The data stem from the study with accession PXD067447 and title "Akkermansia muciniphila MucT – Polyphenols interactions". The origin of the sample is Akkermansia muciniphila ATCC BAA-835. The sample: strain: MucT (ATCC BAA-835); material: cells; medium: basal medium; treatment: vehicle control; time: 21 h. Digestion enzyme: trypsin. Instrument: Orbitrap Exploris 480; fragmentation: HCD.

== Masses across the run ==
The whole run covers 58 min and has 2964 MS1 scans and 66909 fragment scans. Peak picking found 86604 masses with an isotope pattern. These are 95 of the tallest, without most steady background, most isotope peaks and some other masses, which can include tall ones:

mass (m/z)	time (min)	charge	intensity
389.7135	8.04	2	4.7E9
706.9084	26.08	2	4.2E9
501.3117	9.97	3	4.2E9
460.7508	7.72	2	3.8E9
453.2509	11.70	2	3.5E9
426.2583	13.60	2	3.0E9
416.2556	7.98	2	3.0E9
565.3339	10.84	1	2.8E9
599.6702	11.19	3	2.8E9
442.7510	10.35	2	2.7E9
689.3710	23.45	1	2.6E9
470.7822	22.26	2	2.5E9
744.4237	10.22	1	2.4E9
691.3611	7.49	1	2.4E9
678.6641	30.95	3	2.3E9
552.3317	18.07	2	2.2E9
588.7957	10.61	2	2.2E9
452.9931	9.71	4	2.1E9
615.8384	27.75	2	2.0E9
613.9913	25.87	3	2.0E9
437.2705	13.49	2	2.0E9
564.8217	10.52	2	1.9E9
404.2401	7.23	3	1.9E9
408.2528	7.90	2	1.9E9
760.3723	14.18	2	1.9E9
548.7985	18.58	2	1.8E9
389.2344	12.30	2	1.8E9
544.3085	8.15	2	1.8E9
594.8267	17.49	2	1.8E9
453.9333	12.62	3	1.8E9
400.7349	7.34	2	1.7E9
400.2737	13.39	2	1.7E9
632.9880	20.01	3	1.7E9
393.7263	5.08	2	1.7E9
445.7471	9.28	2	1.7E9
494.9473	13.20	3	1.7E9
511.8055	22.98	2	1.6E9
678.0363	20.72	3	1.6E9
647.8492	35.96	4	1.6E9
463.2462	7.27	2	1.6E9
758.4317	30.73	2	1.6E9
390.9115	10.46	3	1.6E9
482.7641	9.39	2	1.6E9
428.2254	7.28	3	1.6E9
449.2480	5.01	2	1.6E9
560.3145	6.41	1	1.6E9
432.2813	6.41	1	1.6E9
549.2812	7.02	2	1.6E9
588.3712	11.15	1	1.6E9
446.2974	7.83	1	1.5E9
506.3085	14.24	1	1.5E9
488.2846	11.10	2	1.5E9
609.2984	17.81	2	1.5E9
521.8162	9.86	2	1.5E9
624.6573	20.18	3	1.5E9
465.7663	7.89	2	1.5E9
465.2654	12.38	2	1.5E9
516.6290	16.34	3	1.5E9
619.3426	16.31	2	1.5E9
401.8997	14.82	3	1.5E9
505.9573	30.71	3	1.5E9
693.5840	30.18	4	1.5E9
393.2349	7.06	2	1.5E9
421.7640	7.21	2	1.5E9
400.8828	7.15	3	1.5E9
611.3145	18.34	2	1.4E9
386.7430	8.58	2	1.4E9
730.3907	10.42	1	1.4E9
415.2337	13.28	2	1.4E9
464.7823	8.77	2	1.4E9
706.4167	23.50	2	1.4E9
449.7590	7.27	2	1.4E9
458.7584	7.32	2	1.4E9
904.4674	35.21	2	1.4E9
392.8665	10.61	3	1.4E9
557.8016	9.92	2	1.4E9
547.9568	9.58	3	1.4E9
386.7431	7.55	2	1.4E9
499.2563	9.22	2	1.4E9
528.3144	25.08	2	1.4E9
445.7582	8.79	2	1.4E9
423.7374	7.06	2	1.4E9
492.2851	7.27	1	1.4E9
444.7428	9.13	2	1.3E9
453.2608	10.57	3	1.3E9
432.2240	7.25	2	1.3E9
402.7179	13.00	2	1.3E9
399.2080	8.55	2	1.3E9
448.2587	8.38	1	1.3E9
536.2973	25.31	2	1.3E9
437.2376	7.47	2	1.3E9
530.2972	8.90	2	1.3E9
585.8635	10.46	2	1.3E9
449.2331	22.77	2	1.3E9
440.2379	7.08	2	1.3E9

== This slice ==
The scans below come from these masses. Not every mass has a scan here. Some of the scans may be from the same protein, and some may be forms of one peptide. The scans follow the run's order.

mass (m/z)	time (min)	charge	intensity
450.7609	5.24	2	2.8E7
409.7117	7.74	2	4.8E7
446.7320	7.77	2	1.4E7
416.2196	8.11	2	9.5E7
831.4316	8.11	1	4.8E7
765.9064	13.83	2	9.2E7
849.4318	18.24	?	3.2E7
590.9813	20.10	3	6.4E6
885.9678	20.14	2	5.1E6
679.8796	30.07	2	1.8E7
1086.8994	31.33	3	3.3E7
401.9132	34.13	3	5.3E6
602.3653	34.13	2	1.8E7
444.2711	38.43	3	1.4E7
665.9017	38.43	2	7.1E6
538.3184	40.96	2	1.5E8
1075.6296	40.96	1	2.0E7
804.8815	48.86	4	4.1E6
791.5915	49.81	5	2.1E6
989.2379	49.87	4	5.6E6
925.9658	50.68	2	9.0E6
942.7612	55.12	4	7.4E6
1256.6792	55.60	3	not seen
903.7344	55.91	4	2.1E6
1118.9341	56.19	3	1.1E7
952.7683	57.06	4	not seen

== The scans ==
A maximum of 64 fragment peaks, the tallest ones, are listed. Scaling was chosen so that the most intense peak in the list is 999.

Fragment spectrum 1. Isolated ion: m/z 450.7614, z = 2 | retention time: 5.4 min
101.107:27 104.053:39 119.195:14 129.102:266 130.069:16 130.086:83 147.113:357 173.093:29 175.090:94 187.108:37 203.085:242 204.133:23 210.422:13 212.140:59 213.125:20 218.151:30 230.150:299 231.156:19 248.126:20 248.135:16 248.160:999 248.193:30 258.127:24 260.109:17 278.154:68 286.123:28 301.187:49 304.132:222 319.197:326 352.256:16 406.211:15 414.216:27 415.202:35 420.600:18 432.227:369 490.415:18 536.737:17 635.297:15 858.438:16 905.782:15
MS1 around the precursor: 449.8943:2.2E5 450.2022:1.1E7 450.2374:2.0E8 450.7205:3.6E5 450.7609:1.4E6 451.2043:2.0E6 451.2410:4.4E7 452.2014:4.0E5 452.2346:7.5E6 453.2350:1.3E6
Ranked matches: unknown

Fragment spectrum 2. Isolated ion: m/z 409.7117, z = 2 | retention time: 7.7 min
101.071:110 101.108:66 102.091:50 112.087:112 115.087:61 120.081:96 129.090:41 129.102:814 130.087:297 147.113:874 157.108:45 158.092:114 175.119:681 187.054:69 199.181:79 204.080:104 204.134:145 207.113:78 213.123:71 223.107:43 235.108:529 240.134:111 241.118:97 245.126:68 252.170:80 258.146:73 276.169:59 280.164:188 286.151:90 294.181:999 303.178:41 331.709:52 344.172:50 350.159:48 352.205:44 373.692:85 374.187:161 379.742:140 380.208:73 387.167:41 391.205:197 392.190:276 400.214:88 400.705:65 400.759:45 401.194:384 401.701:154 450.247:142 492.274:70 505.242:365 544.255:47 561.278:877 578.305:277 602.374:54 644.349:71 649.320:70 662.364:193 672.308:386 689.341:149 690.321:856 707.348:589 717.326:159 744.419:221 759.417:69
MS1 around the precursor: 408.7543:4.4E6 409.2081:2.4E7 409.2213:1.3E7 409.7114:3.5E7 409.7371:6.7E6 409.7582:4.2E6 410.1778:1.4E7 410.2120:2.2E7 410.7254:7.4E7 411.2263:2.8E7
Ranked matches:
* KEEMPGK (fair)
Fragment annotation:
a1: 101.108
y1-18: 129.102
y1-17: 130.087
y1: 147.113
y2: 204.134
b2-18: 240.134
b2-17: 241.118
b2: 258.146
p-18^2: 400.705
p-17^2: 401.194
y5-17: 544.255
y5: 561.278
b6: 672.308
y6: 690.321

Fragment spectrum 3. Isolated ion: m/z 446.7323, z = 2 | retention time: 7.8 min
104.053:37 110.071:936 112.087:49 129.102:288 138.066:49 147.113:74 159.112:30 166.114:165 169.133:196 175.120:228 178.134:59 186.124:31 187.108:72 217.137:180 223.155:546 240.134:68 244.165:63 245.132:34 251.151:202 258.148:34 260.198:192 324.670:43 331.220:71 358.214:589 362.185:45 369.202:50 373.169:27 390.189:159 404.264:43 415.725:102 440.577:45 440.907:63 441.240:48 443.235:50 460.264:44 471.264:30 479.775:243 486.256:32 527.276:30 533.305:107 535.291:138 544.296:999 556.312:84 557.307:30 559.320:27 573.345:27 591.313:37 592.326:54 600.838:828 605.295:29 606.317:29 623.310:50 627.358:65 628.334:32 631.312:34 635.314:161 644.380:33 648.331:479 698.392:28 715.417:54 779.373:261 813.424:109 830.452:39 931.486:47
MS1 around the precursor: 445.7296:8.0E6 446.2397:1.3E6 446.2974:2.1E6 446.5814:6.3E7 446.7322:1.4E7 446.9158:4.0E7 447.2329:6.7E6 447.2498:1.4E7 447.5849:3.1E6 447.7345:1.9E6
Ranked matches:
* LMDEKTR (firm)
Fragment annotation:
imm(M): 104.053
imm(R-17): 112.087
y1: 175.120
a2: 217.137
b2: 245.132
y4-18^2: 258.148
y5^2: 324.670
y6^2: 390.189
y3: 404.264
y4: 533.305
y5-17: 631.312
y5: 648.331
y6: 779.373
Probable second peptide in the scan: HIEKDAALERR (3+), giving b2 251.151, y2 331.220, y3 460.264, y4 573.345, y5 644.380, y6 715.417, y7 830.452

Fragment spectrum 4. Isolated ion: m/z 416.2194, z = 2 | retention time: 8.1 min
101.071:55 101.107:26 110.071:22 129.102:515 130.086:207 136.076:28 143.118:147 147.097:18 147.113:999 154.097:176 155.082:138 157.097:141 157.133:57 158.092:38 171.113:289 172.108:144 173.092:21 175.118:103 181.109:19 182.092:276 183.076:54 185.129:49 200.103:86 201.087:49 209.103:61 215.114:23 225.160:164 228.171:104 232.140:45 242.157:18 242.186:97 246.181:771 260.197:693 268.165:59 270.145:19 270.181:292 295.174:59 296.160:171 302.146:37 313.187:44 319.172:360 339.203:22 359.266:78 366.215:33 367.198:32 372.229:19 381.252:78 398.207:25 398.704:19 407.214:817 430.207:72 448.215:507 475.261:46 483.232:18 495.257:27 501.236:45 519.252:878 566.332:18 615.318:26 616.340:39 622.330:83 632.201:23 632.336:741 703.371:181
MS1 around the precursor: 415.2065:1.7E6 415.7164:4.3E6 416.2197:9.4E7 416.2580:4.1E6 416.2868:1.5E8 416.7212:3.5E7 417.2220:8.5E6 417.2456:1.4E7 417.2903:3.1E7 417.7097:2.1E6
Ranked matches:
* QALAESGR (firm)
Fragment annotation:
a1: 101.071
int(AL-28): 157.133
y1-17: 158.092
a2: 172.108
int(AE-28): 173.092
y1: 175.118
b2-18: 182.092
b2-17: 183.076
int(AL): 185.129
b2: 200.103
int(AE): 201.087
y2-17: 215.114
y2: 232.140
b3-18: 295.174
b3-17: 296.160
y3-17: 302.146
b3: 313.187
y3: 319.172
b4-18: 366.215
b4-17: 367.198
p-18^2: 407.214
y4-18: 430.207
y4: 448.215
b5-18: 495.257
y5-18: 501.236
y5: 519.252
y6: 632.336
y7: 703.371

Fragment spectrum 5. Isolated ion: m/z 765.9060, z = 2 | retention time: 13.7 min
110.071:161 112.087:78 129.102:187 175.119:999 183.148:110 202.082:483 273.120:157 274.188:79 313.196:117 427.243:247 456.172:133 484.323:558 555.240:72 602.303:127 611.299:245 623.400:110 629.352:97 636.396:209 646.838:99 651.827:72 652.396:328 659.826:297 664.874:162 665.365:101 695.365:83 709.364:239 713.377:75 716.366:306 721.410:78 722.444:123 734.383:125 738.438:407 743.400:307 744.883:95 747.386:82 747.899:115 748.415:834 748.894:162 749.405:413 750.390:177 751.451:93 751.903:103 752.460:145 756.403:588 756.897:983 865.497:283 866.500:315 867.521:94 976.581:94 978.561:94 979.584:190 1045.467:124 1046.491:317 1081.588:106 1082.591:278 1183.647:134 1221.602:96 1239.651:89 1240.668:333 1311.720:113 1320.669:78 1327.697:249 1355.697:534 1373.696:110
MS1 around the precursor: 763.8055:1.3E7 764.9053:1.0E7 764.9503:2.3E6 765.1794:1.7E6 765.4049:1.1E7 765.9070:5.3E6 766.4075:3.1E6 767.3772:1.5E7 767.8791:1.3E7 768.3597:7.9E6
Ranked matches: unidentified

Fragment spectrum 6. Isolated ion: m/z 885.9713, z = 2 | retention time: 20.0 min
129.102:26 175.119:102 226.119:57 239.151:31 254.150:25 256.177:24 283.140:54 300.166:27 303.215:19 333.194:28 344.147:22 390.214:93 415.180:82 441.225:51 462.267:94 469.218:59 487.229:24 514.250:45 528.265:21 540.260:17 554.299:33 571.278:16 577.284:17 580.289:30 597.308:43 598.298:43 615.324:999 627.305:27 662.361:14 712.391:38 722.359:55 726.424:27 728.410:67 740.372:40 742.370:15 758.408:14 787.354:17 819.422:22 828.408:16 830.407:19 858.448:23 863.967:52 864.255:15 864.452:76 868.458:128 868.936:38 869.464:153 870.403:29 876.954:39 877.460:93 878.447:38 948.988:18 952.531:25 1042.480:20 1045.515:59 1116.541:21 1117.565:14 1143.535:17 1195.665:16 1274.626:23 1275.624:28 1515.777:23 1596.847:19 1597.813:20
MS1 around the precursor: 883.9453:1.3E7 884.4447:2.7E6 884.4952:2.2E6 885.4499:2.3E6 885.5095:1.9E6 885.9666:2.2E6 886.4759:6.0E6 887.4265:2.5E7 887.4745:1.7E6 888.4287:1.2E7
Ranked matches:
* VRGALGTAPETAAQMAAR (good)
Fragment annotation:
y1: 175.119
b2-17: 239.151
b2: 256.177
y3-17: 300.166
y10-18^2: 514.250
b12-17^2: 554.299
b14^2: 662.361
b8: 726.424
y8: 819.422
p-18^2: 876.954
p-17^2: 877.460
b10: 952.531
y10: 1045.515
y11: 1116.541
b13: 1195.665
y13: 1274.626
y13 M+1: 1275.624
y16: 1515.777
b17: 1596.847

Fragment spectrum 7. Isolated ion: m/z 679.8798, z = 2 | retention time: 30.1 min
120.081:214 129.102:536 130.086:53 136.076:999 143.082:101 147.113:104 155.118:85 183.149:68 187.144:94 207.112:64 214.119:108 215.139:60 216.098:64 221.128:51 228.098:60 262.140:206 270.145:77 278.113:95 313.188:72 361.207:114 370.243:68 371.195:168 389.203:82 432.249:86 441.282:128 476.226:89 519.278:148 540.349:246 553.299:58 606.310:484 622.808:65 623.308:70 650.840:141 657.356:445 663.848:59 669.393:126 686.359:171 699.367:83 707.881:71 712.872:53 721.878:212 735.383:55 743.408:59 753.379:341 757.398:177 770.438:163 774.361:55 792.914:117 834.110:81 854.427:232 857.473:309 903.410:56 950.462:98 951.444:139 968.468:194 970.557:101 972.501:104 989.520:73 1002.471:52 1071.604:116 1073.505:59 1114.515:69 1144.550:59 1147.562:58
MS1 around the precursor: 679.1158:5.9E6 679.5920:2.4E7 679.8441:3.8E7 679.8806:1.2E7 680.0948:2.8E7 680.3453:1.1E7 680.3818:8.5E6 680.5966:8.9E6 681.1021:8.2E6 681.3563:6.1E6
Ranked matches:
* SSITISIPEVNAK (firm)
Fragment annotation:
y1-18: 129.102
y1-17: 130.086
y1: 147.113
b3-18: 270.145
b4-18: 371.195
b4: 389.203
y6: 657.356
y7: 770.438
y8: 857.473
y9: 970.557
y10: 1071.604
Probable second peptide in the scan: KVAAAVETSDKEAAAAAYNTFSSAVDK (4+), giving y2 262.140, y3 361.207, b4 370.243, b5 441.282, y5 519.278, b6 540.349, y6 606.310, b7 669.393, y7 753.379, y8 854.427, y9 968.468, b10 972.501

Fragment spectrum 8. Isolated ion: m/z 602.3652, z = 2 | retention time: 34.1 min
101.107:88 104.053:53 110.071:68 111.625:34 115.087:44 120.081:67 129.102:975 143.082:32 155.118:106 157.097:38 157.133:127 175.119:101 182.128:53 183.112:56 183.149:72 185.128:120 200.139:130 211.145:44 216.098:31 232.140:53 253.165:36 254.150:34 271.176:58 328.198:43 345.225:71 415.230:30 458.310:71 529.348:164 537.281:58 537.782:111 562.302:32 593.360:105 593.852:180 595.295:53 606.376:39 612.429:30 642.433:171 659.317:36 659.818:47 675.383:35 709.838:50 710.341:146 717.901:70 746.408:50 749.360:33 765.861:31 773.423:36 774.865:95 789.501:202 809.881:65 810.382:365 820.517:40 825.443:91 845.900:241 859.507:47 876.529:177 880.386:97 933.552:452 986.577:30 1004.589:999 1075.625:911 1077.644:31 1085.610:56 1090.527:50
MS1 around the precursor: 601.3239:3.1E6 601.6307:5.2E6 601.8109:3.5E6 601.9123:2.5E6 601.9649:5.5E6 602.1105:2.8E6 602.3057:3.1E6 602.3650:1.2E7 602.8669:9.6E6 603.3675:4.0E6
Ranked matches:
* KAAGSFLALLGR (firm)
Fragment annotation:
a1: 101.107
int(AA-28): 115.087
imm(F): 120.081
int(AA): 143.082
int(LA-28): 157.133
y1: 175.119
b2-18: 182.128
b2-17: 183.112
int(LA): 185.128
b2: 200.139
int(AGS): 216.098
y2: 232.140
b3-18: 253.165
b3-17: 254.150
b3: 271.176
b4: 328.198
y3: 345.225
b5: 415.230
y4: 458.310
y5: 529.348
b6: 562.302
p-18^2: 593.360
p-17^2: 593.852
y6: 642.433
b7: 675.383
y7: 789.501
b9: 859.507
y8: 876.529
y9: 933.552
y10-18: 986.577
y10: 1004.589
y11: 1075.625

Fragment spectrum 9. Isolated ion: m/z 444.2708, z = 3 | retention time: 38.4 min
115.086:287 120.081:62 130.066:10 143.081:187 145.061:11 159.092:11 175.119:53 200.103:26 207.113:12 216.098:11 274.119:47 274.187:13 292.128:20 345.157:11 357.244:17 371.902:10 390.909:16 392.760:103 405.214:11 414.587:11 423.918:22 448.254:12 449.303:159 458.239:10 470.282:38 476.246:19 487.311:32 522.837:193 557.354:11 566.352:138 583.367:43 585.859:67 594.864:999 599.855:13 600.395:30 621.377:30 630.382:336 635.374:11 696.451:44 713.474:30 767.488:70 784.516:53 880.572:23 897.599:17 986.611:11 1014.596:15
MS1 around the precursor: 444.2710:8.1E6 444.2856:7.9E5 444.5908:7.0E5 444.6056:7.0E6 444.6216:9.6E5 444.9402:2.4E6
Ranked matches:
* AAGSFLALLGRVR (firm)
Fragment annotation:
a2: 115.086
imm(F): 120.081
b2: 143.081
int(GS): 145.061
y1: 175.119
b3: 200.103
int(AGS): 216.098
int(GSF-18): 274.119
y2: 274.187
int(GSF): 292.128
y6^2: 357.244
y7^2: 392.760
int(GSFL): 405.214
y8^2: 449.303
y4-17: 470.282
y4: 487.311
y9^2: 522.837
y10^2: 566.352
y5-17: 583.367
y11-18^2: 585.859
y11^2: 594.864
y5: 600.395
y12-18^2: 621.377
y12^2: 630.382
y6-17: 696.451
y6: 713.474
y7-17: 767.488
y7: 784.516
y8-17: 880.572
y8: 897.599

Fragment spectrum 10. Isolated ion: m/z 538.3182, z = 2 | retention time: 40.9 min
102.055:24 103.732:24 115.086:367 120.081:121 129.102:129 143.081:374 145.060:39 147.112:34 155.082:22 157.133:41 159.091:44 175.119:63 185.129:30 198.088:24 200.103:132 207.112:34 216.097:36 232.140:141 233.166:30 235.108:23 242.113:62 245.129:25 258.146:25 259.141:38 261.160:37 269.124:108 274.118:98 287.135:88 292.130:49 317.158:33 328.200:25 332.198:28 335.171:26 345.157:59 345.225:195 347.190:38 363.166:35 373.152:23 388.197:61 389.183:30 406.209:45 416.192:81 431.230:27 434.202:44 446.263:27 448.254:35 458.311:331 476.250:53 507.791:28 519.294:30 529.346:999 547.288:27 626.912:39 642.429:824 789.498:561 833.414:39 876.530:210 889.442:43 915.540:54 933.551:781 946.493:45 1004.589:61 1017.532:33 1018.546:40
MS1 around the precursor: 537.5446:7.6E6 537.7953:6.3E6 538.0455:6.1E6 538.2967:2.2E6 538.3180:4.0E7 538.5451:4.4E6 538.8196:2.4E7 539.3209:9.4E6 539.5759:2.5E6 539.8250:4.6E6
Against scan 8, this peptide measures about 128.09 Da lighter. The peaks in common include scan 8's y3, y4, y5, y6, y7, y8, y9 and y10. Moved by the same mass: that scan's b3 to 143.081 (b2 here), b4 to 200.103 (b3 here), b5 to 287.135 (b4 here), b6 to 434.202 (b5 here), b7 to 547.288 (b6 here).
Ranked matches:
* AAGSFLALLGR (firm)
Fragment annotation:
a2: 115.086
imm(F): 120.081
b2: 143.081
int(GS): 145.060
y1: 175.119
int(AGS-18): 198.088
b3: 200.103
int(SF-28): 207.112
int(AGS): 216.097
y2: 232.140
int(FL-28): 233.166
int(SF): 235.108
a4: 259.141
int(FL): 261.160
b4-18: 269.124
int(GSF-18): 274.118
b4: 287.135
int(GSF): 292.130
y3-17: 328.200
int(FLA): 332.198
y3: 345.225
int(AGSF): 363.166
a5: 406.209
b5-18: 416.192
b5: 434.202
y4: 458.311
a6: 519.294
y5: 529.346
b6: 547.288
y6: 642.429
y7: 789.498
y8: 876.530
y9-18: 915.540
y9: 933.551
y10: 1004.589
Probable second peptide in the scan: LAERFESLLAKADAWVAEK (4+), giving y1 147.112, b2 185.129, y3 347.190, y4 446.263, b7 833.414, y8 889.442, b8 946.493, y9 1017.532

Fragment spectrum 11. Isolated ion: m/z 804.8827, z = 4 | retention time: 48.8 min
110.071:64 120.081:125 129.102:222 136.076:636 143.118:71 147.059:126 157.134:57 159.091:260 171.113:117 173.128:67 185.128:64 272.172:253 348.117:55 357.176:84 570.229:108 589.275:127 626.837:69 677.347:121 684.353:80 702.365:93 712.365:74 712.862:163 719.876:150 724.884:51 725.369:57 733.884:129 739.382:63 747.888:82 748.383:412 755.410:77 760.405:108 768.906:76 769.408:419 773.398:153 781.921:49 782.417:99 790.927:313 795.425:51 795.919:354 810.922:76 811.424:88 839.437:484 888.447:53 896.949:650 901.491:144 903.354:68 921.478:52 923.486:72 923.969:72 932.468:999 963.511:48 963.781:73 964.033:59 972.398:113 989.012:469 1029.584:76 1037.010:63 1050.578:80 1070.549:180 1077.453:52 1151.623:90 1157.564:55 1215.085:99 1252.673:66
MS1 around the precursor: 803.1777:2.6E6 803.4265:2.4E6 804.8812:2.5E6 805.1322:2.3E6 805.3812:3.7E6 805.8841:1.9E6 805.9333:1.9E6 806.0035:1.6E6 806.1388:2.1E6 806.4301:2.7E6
Ranked matches: not identified

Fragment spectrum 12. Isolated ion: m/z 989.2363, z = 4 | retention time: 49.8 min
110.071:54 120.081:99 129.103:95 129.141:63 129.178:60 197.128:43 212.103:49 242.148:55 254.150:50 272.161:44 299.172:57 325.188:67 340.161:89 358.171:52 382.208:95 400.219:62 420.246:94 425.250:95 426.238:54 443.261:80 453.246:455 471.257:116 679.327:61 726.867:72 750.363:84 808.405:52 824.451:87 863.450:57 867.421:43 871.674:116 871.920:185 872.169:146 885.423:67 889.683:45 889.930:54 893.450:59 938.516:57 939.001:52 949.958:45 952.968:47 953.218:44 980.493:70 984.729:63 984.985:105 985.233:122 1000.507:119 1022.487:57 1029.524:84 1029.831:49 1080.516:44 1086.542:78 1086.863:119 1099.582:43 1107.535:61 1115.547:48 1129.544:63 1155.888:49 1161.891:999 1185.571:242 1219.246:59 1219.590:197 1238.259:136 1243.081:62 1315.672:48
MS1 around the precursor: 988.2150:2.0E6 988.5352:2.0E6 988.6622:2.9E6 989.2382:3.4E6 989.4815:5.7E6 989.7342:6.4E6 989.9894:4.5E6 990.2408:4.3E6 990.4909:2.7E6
Ranked matches:
* GALGTAPETAAQMAARLDADQEAVYHCLVHIASGDSSVK (good)
Fragment annotation:
imm(H): 110.071
y1-18: 129.103
b3: 242.148
int(LGT-18): 254.150
int(LGT): 272.161
b4: 299.172
b5-18: 382.208
b5: 400.219
y4: 420.246
a6: 443.261
b6-18: 453.246
b6: 471.257
y7: 679.327
y14^2: 726.867
y8: 750.363
y15^2: 808.405
y9: 863.450
y17^2: 893.450
p-18^4: 984.729
p-17^4: 984.985
p-17^4 M+1: 985.233
y10: 1000.507
y31^3: 1086.542
y11: 1099.582
y32^3: 1129.544
y33^3: 1161.891
y34^3: 1185.571
y35^3: 1219.246
y35^3 M+1: 1219.590
y36^3: 1238.259
b25-17^2: 1243.081
y13: 1315.672

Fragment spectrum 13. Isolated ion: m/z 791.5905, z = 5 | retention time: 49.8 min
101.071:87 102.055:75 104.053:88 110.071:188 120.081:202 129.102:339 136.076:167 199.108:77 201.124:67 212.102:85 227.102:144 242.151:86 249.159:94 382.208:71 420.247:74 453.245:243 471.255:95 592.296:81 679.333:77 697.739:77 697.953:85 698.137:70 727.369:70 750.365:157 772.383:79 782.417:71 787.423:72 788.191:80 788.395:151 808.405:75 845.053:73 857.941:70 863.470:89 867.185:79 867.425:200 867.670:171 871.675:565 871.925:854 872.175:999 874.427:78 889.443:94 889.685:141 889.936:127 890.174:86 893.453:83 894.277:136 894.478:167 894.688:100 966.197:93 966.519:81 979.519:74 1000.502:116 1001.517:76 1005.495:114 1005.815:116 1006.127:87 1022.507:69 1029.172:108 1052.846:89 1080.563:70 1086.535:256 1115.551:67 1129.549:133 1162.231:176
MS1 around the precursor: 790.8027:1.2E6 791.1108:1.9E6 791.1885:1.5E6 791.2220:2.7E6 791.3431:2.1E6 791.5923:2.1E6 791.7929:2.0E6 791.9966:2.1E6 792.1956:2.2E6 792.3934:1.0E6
The same neutral mass as scan 12, in a different charge state and at about the same time. The peaks in common include scan 12's y4, y7, y8, y10, y15^2, y17^2, y31^3 and y32^3.
Ranked matches:
* GALGTAPETAAQMAARLDADQEAVYHCLVHIASGDSSVK (good)
Fragment annotation:
a2: 101.071
imm(E): 102.055
imm(M): 104.053
imm(H): 110.071
y1-18: 129.102
imm(Y): 136.076
b3: 242.151
b5-18: 382.208
y4: 420.247
b6-18: 453.245
b6: 471.255
y6: 592.296
y7: 679.333
y8: 750.365
p-17^5: 788.191
p-17^5 M+1: 788.395
y15^2: 808.405
y16^2: 857.941
b19-18^2: 889.936
y17^2: 893.453
y10: 1000.502
y28^3: 1005.495
y29^3: 1029.172
y30^3: 1052.846
y31^3: 1086.535
y32^3: 1129.549

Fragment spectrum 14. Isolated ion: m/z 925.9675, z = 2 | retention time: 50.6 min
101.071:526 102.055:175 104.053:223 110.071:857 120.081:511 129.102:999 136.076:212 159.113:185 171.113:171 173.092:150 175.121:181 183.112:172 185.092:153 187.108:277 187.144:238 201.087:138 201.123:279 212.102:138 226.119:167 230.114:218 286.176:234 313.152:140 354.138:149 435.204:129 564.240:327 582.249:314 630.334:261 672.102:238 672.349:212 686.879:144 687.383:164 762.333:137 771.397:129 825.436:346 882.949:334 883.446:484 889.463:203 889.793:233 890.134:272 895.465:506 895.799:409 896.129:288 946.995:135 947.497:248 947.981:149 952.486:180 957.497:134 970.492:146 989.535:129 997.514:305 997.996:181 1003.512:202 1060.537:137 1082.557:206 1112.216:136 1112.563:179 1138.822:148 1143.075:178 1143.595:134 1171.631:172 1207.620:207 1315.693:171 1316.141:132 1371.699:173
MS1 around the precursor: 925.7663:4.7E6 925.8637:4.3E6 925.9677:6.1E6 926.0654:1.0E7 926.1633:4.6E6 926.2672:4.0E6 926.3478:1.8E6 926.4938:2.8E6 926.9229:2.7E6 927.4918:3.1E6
Ranked matches: not identified

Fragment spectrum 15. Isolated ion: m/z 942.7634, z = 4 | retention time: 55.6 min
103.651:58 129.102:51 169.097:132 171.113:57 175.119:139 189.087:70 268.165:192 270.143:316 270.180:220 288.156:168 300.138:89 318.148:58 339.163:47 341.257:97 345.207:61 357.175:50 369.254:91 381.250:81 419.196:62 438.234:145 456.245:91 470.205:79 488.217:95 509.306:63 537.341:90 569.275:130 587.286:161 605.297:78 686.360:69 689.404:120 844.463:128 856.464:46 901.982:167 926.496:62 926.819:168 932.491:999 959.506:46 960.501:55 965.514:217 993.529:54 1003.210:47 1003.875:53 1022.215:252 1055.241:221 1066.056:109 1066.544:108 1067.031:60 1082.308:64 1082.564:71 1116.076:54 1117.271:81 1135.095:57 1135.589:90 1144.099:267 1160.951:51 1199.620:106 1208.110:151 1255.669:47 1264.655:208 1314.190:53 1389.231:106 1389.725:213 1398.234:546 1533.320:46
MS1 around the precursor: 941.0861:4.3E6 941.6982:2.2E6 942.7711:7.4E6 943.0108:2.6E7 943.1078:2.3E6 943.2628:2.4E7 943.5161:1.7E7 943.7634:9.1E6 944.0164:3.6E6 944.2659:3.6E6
Ranked matches:
* TSVMSVVGLVPAVLQGVNVDDLLEGARLMDEKTRR (firm)
Fragment annotation:
int(PA): 169.097
int(GL): 171.113
y1: 175.119
b2: 189.087
int(VPA): 268.165
b3-18: 270.143
int(VGL): 270.180
b3: 288.156
int(SVM-18): 300.138
int(SVM): 318.148
y5^2: 345.207
int(LVPA): 381.250
b4: 419.196
b5-18: 488.217
int(PAVLQ): 509.306
b6-18: 587.286
b6: 605.297
b7-18: 686.360
y5: 689.404
y14^2: 844.463
b9-18: 856.464
y15^2: 901.982
y25^3: 932.491
y16^2: 959.506
y26^3: 965.514
y27^3: 1003.210
y28^3: 1022.215
y29^3: 1055.241
y18^2: 1066.056
y31^3: 1117.271
y20-18^2: 1135.095
y20-17^2: 1135.589
y20^2: 1144.099
y32^3: 1160.951
y21-17^2: 1199.620
y21^2: 1208.110
y22-18^2: 1255.669
y22^2: 1264.655
y23^2: 1314.190
y25-18^2: 1389.231
y25-17^2: 1389.725
y25^2: 1398.234

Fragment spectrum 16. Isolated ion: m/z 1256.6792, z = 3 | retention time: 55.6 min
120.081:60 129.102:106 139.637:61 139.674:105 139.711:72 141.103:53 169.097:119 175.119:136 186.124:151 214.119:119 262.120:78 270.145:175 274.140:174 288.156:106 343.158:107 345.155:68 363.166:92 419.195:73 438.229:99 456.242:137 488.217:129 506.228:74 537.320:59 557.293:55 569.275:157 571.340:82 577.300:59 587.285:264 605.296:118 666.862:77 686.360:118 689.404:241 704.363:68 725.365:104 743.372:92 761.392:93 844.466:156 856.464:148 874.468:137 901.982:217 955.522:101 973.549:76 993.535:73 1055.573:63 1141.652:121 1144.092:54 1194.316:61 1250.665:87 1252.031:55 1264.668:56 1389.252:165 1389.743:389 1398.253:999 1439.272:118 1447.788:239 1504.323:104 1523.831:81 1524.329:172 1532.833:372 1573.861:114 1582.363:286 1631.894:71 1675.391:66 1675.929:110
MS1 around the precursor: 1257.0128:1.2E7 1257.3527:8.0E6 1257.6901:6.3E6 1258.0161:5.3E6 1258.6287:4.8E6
The same neutral mass as scan 15, in a different charge state and at about the same time. Shared peaks include that scan's b6, y1, y5, y14^2, y15^2, y20^2, y22^2 and y25^2.
Ranked matches:
* TSVMSVVGLVPAVLQGVNVDDLLEGARLMDEKTRR (good)
Fragment annotation:
int(PA-28): 141.103
int(PA): 169.097
y1: 175.119
int(VN-28): 186.124
int(VN): 214.119
b3-18: 270.145
b3: 288.156
b4: 419.195
b5-18: 488.217
b5: 506.228
a6: 577.300
b6-18: 587.285
b6: 605.296
y11^2: 666.862
b7-18: 686.360
y5: 689.404
b7: 704.363
b8-18: 743.372
b8: 761.392
y14^2: 844.466
b9-18: 856.464
b9: 874.468
y15^2: 901.982
b10-18: 955.522
b10: 973.549
y20^2: 1144.092
p-18^3: 1250.665
y22^2: 1264.668
y25-18^2: 1389.252
y25-17^2: 1389.743
y25^2: 1398.253
y26-17^2: 1439.272
y26^2: 1447.788
y27^2: 1504.323
y28-18^2: 1523.831
y28-17^2: 1524.329
y28^2: 1532.833
y29-17^2: 1573.861
y29^2: 1582.363
y30^2: 1631.894

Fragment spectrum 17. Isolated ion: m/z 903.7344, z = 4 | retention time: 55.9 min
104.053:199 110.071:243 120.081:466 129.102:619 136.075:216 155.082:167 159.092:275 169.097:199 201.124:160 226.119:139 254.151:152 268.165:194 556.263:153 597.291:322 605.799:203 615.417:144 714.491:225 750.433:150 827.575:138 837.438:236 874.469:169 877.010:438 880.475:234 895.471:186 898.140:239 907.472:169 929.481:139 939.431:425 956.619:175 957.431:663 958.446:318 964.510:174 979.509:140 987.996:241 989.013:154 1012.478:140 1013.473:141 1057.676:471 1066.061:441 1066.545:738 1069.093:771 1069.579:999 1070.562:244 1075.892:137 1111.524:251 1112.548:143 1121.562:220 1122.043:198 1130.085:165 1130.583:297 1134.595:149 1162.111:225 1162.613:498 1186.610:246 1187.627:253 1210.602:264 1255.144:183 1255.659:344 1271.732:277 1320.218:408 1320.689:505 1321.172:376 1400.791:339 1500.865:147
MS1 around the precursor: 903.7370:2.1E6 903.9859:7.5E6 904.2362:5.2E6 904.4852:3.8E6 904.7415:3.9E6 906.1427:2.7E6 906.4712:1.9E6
Relative to scan 16, this peptide measures about 156.11 Da lighter. The peaks in common include that scan's b9. Moved by the same mass, divided by the ion's charge: scan 16's y20^2 to 1066.061 (y19^2 here), y22^2 to 1186.610 (y21^2 here), y25^2 to 1320.218 (y24^2 here).
Ranked matches:
* TSVMSVVGLVPAVLQGVNVDDLLEGARLMDEKTR (tentative)
Fragment annotation:
imm(M): 104.053
b9: 874.469
y24^3: 880.475
y17-17^2: 979.509
y17^2: 987.996
y19^2: 1066.061
y20-17^2: 1121.562
y20^2: 1130.085
y20^2 M+1: 1130.583
y21^2: 1186.610
y24^2: 1320.218

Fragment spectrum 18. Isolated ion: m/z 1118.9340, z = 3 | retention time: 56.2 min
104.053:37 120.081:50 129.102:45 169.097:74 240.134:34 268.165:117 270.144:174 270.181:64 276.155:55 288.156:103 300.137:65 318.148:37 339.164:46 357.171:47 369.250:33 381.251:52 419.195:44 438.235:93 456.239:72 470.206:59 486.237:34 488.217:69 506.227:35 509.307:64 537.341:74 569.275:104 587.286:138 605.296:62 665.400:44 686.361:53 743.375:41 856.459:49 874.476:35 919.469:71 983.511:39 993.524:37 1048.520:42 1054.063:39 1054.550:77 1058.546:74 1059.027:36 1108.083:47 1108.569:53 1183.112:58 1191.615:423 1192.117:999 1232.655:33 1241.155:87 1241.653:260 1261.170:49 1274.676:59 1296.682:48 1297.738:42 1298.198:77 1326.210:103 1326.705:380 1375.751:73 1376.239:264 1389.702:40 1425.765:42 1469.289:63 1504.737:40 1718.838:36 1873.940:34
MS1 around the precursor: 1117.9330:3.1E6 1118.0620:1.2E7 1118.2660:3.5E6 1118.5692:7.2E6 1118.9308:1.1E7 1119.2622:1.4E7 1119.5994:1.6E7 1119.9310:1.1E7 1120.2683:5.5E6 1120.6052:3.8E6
Compared with scan 16, this peptide measures about 413.24 Da lighter. Recurring here: that scan's b3, b4, b5, b6 and b9. Shifted by that mass, divided by the ion's charge: that scan's y25^2 to 1191.615 (y22^2 here), y26^2 to 1241.155 (y23^2 here), y28^2 to 1326.210 (y25^2 here), y29^2 to 1375.751 (y26^2 here).
Ranked matches:
* TSVMSVVGLVPAVLQGVNVDDLLEGARLMDEK (good)
Fragment annotation:
imm(M): 104.053
y1-18: 129.102
int(VPA): 268.165
b3-18: 270.144
int(VGL): 270.181
y2: 276.155
b3: 288.156
int(SVM-18): 300.137
int(SVM): 318.148
int(VVGL): 369.250
int(LVPA): 381.251
b4: 419.195
b5-18: 488.217
b5: 506.227
int(PAVLQ): 509.307
b6-18: 587.286
b6: 605.296
b7-18: 686.361
b8-18: 743.375
b9-18: 856.459
b9: 874.476
y8: 919.469
y9: 1048.520
y22-17^2: 1183.112
y22^2: 1191.615
y22^2 M+1: 1192.117
y23-17^2: 1232.655
y23^2: 1241.155
y11: 1274.676
y25^2: 1326.210
y26^2: 1375.751
y12: 1389.702
y13: 1504.737
y17: 1873.940

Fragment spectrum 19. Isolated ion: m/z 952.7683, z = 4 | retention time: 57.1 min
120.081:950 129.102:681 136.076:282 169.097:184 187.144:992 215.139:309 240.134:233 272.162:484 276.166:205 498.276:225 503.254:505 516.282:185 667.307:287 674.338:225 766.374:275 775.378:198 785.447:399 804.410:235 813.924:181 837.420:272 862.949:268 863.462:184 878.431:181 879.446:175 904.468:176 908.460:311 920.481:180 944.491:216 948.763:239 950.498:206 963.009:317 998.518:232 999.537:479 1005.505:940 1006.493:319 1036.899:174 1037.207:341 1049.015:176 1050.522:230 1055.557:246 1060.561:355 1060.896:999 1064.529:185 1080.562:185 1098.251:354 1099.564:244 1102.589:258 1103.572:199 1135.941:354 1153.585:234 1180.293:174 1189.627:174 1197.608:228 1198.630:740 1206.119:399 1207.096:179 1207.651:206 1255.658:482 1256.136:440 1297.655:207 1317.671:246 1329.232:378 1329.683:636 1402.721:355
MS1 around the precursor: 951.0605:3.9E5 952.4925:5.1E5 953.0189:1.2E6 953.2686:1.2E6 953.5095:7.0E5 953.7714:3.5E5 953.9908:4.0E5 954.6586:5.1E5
Ranked matches:
* TLGMLIALFERAVSFYASLVNINAYHQPGVEAGKK (good)
Fragment annotation:
imm(F): 120.081
y1-18: 129.102
imm(Y): 136.076
a2: 187.144
b2: 215.139
b3: 272.162
b5-18: 498.276
b5: 516.282
y8: 785.447
y15-18^2: 804.410
y16^2: 862.949
y18^2: 963.009
y19^2: 998.518
y28^3: 1036.899
y29^3: 1060.561
y29^3 M+1: 1060.896
y30^3: 1098.251
b31^3: 1135.941
y21^2: 1153.585
y33^3: 1198.630

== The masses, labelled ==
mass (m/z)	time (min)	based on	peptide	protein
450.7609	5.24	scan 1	unknown	-
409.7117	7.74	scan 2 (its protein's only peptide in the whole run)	KEEMPGK (uncertain)	Sulfatase (A0A2N8HH28), if the peptide is right (rests on one peptide)
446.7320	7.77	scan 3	LMDEKTR	pgi
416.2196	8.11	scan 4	QALAESGR	pgi
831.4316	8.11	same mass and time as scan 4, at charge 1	QALAESGR	pgi
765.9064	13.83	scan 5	unknown	-
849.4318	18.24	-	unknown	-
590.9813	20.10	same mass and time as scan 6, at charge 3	VRGALGTAPETAAQMAAR	pgi
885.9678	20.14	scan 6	VRGALGTAPETAAQMAAR	pgi
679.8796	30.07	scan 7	SSITISIPEVNAK	pgi
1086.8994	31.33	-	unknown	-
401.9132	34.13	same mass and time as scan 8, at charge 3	KAAGSFLALLGR	pgi
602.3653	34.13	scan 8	KAAGSFLALLGR	pgi
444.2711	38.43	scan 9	AAGSFLALLGRVR	pgi
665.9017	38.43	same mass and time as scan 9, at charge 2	AAGSFLALLGRVR	pgi
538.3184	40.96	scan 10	AAGSFLALLGR	pgi
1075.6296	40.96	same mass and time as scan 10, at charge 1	AAGSFLALLGR	pgi
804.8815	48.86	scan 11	unknown	-
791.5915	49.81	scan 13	GALGTAPETAAQMAARLDADQEAVYHCLVHIASGDSSVK	pgi
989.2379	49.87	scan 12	GALGTAPETAAQMAARLDADQEAVYHCLVHIASGDSSVK	pgi
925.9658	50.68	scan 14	unknown	-
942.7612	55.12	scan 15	TSVMSVVGLVPAVLQGVNVDDLLEGARLMDEKTRR	pgi
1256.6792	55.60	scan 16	TSVMSVVGLVPAVLQGVNVDDLLEGARLMDEKTRR	pgi
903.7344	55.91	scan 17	TSVMSVVGLVPAVLQGVNVDDLLEGARLMDEKTR (uncertain)	pgi, if the peptide is right
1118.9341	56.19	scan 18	TSVMSVVGLVPAVLQGVNVDDLLEGARLMDEK	pgi
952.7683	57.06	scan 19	TLGMLIALFERAVSFYASLVNINAYHQPGVEAGKK	pgi

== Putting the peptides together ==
- Scans 3, 4, 6, 7, 8, 9, 10, 12, 13, 15, 16, 18 and 19: 11 peptides of Glucose-6-phosphate isomerase (pgi, B2UNS2). These scans cover residues 232-266 and 393-500 of its 515 residues. Scan 17 may belong here too.